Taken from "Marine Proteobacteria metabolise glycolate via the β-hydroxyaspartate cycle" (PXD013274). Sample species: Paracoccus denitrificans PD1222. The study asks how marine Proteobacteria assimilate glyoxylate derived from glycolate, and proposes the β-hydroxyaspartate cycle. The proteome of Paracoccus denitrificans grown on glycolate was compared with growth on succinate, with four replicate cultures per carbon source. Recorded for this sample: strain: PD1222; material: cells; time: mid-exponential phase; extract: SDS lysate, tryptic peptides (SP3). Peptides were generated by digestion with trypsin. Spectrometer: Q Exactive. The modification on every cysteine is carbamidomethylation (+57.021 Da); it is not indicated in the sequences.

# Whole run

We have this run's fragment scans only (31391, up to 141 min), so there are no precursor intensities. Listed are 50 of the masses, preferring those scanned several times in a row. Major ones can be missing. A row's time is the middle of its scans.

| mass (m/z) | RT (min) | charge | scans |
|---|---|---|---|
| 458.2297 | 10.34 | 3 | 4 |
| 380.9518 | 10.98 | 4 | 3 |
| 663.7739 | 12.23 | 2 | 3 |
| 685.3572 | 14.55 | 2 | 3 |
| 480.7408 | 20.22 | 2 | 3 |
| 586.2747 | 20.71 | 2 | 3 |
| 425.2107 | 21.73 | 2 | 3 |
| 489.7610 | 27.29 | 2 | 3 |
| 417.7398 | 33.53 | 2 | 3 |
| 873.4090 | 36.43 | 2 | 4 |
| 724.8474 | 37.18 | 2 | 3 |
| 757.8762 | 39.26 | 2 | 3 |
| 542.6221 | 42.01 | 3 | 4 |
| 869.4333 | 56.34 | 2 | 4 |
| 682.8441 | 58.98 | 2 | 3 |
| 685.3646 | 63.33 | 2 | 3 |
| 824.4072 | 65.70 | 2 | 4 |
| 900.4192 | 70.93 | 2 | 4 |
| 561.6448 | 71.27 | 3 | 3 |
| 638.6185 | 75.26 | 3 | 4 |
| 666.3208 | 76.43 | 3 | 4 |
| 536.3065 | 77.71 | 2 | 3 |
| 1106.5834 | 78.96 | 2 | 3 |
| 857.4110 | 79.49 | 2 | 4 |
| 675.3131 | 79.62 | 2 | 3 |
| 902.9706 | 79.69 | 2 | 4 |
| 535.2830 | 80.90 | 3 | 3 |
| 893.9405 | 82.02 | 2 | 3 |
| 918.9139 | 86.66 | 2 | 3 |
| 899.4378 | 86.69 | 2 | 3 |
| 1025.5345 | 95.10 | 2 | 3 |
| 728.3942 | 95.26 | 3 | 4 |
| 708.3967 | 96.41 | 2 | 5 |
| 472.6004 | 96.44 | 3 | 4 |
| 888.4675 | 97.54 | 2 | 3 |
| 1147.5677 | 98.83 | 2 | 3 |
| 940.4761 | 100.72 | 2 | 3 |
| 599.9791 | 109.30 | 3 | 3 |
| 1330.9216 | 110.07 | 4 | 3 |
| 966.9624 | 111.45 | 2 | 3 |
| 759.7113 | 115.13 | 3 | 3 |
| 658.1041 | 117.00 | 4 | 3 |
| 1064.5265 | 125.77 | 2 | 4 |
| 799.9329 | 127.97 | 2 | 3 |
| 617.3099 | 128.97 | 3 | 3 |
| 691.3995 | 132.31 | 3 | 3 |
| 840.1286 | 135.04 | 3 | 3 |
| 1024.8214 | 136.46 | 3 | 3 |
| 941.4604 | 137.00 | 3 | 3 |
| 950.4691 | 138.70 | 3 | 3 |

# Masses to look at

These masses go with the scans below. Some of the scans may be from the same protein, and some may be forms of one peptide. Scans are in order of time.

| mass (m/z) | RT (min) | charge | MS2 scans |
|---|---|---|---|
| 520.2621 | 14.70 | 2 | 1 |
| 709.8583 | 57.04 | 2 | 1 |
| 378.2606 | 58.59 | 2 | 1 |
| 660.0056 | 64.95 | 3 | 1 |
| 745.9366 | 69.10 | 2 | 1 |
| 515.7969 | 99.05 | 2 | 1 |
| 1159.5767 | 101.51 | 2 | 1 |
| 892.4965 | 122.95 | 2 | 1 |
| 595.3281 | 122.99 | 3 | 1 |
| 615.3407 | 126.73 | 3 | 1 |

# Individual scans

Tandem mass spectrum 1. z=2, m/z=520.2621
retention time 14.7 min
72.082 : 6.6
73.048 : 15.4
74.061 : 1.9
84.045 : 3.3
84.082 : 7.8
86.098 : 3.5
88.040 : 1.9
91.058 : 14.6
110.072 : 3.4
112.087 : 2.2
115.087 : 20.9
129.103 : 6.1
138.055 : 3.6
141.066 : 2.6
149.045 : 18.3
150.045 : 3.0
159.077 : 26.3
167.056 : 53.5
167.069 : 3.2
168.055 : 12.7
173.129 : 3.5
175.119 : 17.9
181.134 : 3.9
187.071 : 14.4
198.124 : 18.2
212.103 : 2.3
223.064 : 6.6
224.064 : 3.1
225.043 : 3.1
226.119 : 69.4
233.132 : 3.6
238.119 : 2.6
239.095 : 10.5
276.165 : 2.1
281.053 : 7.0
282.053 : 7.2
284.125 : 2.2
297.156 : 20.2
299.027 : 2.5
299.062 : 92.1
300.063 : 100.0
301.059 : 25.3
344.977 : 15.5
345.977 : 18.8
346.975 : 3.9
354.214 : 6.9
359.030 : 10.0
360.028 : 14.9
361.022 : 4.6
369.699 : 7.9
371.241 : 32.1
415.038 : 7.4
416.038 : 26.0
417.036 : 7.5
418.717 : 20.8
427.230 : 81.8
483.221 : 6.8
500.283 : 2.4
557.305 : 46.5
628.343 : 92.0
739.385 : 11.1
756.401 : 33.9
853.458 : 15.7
Assignments:
y1	175.12
y3	371.24
y4	500.28
y5	557.31
y6	628.34
y7	756.40
y8	853.46
y8^2	427.23
b2	187.07
b3	284.13
b5	483.22
y3-17	354.21
y7-18^2	369.70
y8-17^2	418.72
a1	88.04
a2	159.08
int. APQ	297.16
imm V	72.08
imm E-18	84.05
imm R-17	112.09
Match: DAPQAGEPVR, probability 0.99

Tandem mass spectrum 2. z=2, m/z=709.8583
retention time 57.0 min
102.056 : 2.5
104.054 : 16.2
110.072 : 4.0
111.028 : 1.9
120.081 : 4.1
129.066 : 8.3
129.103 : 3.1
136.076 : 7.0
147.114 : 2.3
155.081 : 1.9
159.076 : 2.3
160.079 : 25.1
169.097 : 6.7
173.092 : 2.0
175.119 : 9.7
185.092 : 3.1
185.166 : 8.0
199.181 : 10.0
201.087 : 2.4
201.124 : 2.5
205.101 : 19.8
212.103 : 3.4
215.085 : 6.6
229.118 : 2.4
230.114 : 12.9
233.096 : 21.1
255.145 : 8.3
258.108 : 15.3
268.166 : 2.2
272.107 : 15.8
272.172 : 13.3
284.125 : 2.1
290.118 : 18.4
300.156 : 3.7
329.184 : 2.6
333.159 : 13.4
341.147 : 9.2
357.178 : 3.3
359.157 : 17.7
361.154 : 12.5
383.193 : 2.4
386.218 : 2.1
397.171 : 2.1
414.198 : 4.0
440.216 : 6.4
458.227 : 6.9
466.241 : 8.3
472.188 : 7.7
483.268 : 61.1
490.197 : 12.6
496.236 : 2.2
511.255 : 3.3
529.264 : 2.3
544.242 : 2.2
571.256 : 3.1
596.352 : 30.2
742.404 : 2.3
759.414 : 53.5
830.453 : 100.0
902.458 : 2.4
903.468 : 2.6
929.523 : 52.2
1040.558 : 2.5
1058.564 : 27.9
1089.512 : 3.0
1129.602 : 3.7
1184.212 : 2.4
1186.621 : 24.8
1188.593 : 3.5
Assignments:
y1	175.12
y2	272.17
y3	386.22
y4	483.27
y5	596.35
y6	759.41
y7	830.45
y8	929.52
y9	1058.56
y10	1129.60
y11	1186.62
b2	233.10
b3	290.12
b4	361.15
b5	490.20
y2-17	255.15
y4-17	466.24
y9-18	1040.56
b2-18	215.09
b3-18	272.11
b5-18	472.19
b6-18	571.26
a2	205.10
a4	333.16
int. GA	129.07
int. TG	159.08
int. AE-28	173.09
int. AE	201.09
int. EV-28	201.12
int. PN	212.10
int. EV	229.12
int. TGA	230.11
int. GAE	258.11
int. AEV	300.16
int. GAEV	357.18
int. TGAE	359.16
imm E	102.06
imm M	104.05
imm Y	136.08
Match: MTGAEVAYLPNPR, probability 0.99

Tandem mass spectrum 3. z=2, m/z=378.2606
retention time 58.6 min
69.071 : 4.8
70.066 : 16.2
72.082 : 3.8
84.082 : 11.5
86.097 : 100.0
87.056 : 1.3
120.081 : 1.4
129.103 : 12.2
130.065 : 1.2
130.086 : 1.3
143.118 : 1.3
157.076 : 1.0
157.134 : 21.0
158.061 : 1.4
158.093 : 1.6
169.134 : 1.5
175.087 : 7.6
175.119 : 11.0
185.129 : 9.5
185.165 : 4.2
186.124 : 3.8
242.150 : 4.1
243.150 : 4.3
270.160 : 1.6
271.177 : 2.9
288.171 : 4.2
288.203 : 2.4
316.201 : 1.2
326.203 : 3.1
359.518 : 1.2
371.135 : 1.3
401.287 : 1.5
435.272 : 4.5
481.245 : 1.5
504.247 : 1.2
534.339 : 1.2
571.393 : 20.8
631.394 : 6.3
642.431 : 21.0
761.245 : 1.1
Assignments:
y1	175.12
y2	288.20
y3	401.29
y5	571.39
y6	642.43
b2	185.13
b3	242.15
y1-17	158.09
y2-17	271.18
a2	157.13
imm L/I	86.10
Match: IAGLILR, probability 0.98

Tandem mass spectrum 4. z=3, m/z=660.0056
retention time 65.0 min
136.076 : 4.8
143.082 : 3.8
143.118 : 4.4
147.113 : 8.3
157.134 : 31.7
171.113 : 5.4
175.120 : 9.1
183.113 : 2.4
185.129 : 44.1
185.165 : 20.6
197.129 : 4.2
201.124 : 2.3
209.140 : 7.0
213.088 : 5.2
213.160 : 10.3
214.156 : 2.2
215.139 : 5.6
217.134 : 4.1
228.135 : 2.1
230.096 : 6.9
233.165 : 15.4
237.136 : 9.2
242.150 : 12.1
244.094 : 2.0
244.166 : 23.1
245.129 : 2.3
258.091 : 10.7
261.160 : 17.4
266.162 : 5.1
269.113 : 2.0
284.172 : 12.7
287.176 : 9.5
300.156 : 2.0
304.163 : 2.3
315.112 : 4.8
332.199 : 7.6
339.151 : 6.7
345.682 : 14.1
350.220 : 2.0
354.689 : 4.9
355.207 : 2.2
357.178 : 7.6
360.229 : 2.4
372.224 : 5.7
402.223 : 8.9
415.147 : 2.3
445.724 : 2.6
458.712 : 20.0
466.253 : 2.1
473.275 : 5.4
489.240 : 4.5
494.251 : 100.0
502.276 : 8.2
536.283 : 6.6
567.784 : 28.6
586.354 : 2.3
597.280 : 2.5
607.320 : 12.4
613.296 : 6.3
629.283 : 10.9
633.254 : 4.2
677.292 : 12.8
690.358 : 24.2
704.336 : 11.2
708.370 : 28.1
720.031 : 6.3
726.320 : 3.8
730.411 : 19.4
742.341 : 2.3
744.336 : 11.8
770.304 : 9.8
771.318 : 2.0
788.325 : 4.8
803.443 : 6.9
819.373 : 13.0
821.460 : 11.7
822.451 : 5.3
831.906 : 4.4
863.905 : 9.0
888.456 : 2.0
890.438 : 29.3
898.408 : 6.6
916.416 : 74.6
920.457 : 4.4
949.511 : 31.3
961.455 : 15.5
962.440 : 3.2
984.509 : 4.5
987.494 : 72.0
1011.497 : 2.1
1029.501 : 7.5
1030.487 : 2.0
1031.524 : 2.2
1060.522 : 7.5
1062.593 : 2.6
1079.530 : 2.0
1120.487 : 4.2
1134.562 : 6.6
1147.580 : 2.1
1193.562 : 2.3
Assignments:
y1	147.11
y2	284.17
y3	355.21
y4	502.28
y6	704.34
y7	819.37
y8	916.42
y8^2	458.71
y9	1029.50
b2	237.14
b3	350.22
b5	536.28
b6	607.32
b6^2	304.16
b7	708.37
b7^2	354.69
b8	821.46
b9	949.51
b10	1062.59
y2-18	266.16
y8-18	898.41
y9-18	1011.50
b7-18	690.36
b7-18^2	345.68
b8-18	803.44
b8-18^2	402.22
b9-18^2	466.25
a2	209.14
int. LGE	300.16
int. PDSD	415.15
int. PDSDFA	633.25
Match: HVLGEATLQIPDSDFAHK, probability 0.99

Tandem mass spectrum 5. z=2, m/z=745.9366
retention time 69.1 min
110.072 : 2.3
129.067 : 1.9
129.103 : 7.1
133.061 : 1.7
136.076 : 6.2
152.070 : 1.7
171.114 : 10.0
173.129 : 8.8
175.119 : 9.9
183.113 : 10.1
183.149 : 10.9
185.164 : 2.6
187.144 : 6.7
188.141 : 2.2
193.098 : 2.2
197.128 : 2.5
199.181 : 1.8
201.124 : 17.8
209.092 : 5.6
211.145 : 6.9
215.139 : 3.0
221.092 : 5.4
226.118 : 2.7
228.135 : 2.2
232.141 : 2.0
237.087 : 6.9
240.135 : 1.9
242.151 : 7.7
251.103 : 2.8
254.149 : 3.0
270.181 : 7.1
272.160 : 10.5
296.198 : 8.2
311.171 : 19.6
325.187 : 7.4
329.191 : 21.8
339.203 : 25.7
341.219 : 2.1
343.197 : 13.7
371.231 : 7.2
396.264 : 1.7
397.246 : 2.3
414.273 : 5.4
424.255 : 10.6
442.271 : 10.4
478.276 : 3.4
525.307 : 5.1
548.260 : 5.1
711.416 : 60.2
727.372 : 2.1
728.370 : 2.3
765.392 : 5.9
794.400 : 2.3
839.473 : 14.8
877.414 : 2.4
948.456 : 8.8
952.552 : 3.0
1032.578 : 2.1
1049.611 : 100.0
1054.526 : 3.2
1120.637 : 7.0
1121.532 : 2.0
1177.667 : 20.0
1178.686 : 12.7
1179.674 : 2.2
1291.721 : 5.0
Assignments:
y1	175.12
y2	232.14
y3	329.19
y7	711.42
y8	839.47
y9	952.55
y10^2	525.31
y11	1120.64
y12	1177.67
b2	201.12
b4	371.23
b5	442.27
b11	1049.61
b2-18	183.11
b3-18	296.20
b5-18	424.26
b11-17	1032.58
a2	173.13
a5	414.27
int. GA	129.07
int. IG	171.11
int. PI-28	183.15
int. TI-28	187.14
int. TI-18	197.13
int. PI	211.15
int. TI	215.14
int. QP	226.12
int. IQ	242.15
int. TIG-18	254.15
int. TIG	272.16
int. PIQ	339.20
int. TIGA	343.20
Match: VTIGAPIQPATLPGR, probability 0.99

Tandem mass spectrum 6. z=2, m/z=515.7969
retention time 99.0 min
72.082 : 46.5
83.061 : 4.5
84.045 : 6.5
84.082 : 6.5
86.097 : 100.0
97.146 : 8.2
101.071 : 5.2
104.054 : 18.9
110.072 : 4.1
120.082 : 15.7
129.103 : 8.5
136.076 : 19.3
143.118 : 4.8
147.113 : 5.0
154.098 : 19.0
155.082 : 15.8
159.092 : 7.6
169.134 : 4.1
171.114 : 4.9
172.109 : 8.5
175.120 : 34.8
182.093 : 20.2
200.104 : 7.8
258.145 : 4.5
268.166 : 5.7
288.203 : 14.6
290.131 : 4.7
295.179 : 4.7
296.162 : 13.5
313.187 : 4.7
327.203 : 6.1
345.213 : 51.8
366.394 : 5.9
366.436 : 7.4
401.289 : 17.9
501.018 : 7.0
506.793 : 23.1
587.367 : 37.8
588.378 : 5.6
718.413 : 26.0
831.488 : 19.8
Assignments:
y1	175.12
y2	288.20
y3	401.29
y4	587.37
y5	718.41
y6	831.49
b2	200.10
b3	313.19
b2-18	182.09
b3-18	295.18
b3-17	296.16
a1	101.07
a2	172.11
precursor-18^2	506.79
imm Q-17	84.05
imm L/I	86.10
imm M	104.05
imm W	159.09
Match: QALMWLLR, probability 0.99

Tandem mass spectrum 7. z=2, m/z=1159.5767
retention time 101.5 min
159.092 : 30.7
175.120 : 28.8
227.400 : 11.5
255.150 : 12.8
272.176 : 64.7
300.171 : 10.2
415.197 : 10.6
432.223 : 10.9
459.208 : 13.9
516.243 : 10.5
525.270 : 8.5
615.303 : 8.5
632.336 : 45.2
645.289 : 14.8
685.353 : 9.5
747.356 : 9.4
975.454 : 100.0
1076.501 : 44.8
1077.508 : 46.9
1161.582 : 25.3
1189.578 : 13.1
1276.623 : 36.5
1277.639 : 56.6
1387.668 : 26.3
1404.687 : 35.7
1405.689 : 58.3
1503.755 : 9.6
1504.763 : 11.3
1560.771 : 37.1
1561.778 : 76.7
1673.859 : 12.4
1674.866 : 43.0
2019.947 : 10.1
Assignments:
y1	175.12
y3	432.22
y5	632.34
y6	747.36
y8	975.45
y9	1076.50
y10	1189.58
y11	1276.62
y12	1404.69
y13	1503.76
y14	1560.77
y15	1673.86
b2	300.17
b3	415.20
b4	516.24
b5	645.29
y5-17	615.30
y12-17	1387.67
a2	272.18
int. IDTE	459.21
imm W	159.09
y9 iso1	1077.51
y12 iso1	1405.69
y13 iso1	1504.76
Match: WIDTELGVQSLTPMDSIQER, probability 0.90

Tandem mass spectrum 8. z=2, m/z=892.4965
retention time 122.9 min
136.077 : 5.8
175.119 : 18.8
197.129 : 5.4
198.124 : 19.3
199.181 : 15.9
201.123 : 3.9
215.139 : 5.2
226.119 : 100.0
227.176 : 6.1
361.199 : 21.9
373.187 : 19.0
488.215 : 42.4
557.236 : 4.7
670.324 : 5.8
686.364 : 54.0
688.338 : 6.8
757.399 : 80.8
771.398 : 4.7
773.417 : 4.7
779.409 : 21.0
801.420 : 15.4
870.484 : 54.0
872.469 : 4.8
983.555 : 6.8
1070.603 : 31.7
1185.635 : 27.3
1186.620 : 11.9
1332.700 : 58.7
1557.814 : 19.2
Assignments:
y1	175.12
y2	361.20
y5	686.36
y6	757.40
y7	870.48
y9	1070.60
y10	1185.64
y11	1332.70
y13	1557.81
y13^2	779.41
b2	227.18
b7	801.42
a2	199.18
a7	773.42
int. PV	197.13
int. PQ-28	198.12
int. SL	201.12
int. PQ	226.12
int. PQF	373.19
int. PQFD	488.22
Match: ILPQFDSLIAPVEWR, probability 0.90

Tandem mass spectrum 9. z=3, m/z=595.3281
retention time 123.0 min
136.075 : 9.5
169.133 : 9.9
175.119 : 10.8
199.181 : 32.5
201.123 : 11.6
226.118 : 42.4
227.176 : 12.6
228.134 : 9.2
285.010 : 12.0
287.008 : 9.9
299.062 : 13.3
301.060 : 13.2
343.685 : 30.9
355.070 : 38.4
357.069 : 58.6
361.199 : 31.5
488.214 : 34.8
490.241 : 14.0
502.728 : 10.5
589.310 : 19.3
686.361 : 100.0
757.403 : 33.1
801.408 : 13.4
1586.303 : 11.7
Same neutral mass as scan 8, at another charge and at about the same time. The peaks in common include scan 8's b2, b7, y1, y2, y5 and y6.
Assignments:
y1	175.12
y2	361.20
y3	490.24
y4	589.31
y5	686.36
y5^2	343.69
y6	757.40
b2	227.18
b7	801.41
a2	199.18
int. SL	201.12
int. PQ	226.12
int. PQFD	488.21
Match: ILPQFDSLIAPVEWR, probability 0.99

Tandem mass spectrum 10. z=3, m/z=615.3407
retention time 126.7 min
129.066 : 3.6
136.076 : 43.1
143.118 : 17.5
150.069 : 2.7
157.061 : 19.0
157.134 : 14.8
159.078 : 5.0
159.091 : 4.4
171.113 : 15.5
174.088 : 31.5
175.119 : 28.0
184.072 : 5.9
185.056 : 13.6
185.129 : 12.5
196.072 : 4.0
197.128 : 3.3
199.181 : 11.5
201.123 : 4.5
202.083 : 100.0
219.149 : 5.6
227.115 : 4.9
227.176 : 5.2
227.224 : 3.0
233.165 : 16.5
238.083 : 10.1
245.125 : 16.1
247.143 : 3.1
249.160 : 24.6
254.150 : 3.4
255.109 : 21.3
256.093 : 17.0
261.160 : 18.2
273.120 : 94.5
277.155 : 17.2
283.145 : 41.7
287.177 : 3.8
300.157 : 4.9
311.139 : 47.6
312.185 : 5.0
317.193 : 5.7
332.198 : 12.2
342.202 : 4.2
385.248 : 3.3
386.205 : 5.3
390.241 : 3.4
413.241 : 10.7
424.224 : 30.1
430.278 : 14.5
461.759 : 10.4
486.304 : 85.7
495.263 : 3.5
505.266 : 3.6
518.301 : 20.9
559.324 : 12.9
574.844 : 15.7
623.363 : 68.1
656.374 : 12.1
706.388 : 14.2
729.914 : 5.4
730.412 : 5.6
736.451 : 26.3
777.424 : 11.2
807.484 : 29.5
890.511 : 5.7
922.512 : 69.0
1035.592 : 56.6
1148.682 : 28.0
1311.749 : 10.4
Assignments:
y1	175.12
y4	486.30
y5	623.36
y5^2	312.19
y6	736.45
y7	807.48
y8^2	461.76
y9	1035.59
y9^2	518.30
y10	1148.68
y10^2	574.84
y11	1311.75
y11^2	656.37
y12^2	729.91
b2	202.08
b3	273.12
b4	386.21
b8	922.51
b2-18	184.07
b2-17	185.06
b3-18	255.11
b3-17	256.09
a2	174.09
a3	245.13
int. AL-28	157.13
int. SA	159.08
int. AL	185.13
int. LL-28	199.18
int. LL	227.18
int. LF-28	233.17
int. YL-28	249.16
int. LF	261.16
int. YL	277.16
int. FY-28	283.15
int. LDA	300.16
int. FY	311.14
int. ALF	332.20
int. LLD	342.20
int. YLL	390.24
int. LLDA	413.24
int. LFY	424.22
int. ALFY	495.26
int. YLLD	505.27
imm Y	136.08
y12^2 iso1	730.41
Match: NSALFYLLDAIHPTLR, probability 0.99

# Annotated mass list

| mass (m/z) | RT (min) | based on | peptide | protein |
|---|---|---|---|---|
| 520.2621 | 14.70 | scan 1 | DAPQAGEPVR | UDP-sulfoquinovose synthase (A1B5V1) |
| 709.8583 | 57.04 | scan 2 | MTGAEVAYLPNPR | UDP-sulfoquinovose synthase (A1B5V1) |
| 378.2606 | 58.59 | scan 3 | IAGLILR | Phospholipid/glycerol acyltransferase (A1B9C6) |
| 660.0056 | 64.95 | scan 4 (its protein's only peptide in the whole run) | HVLGEATLQIPDSDFAHK | Phenylacetate-CoA oxygenase, PaaI subunit (A1BBH5) (rests on one peptide) |
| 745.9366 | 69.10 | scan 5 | VTIGAPIQPATLPGR | Phospholipid/glycerol acyltransferase (A1B9C6) |
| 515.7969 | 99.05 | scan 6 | QALMWLLR | Phospholipid/glycerol acyltransferase (A1B9C6) |
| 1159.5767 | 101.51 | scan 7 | WIDTELGVQSLTPMDSIQER | UDP-sulfoquinovose synthase (A1B5V1) |
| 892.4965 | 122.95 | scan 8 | ILPQFDSLIAPVEWR | Phospholipid/glycerol acyltransferase (A1B9C6) |
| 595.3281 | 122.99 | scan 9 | ILPQFDSLIAPVEWR | Phospholipid/glycerol acyltransferase (A1B9C6) |
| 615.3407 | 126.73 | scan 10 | NSALFYLLDAIHPTLR | Phospholipid/glycerol acyltransferase (A1B9C6) |

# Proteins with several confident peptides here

- Scans 1, 2 and 7: 3 peptides of UDP-sulfoquinovose synthase (Pden_2811, A1B5V1). These scans cover residues 38-57, 288-297 and 318-330 of its 406 residues.
- Scans 3, 5, 6, 8, 9 and 10: 5 peptides of Phospholipid/glycerol acyltransferase (Pden_4054, A1B9C6). These scans cover residues 46-53, 76-82, 136-150, 221-236 and 254-268 of its 313 residues.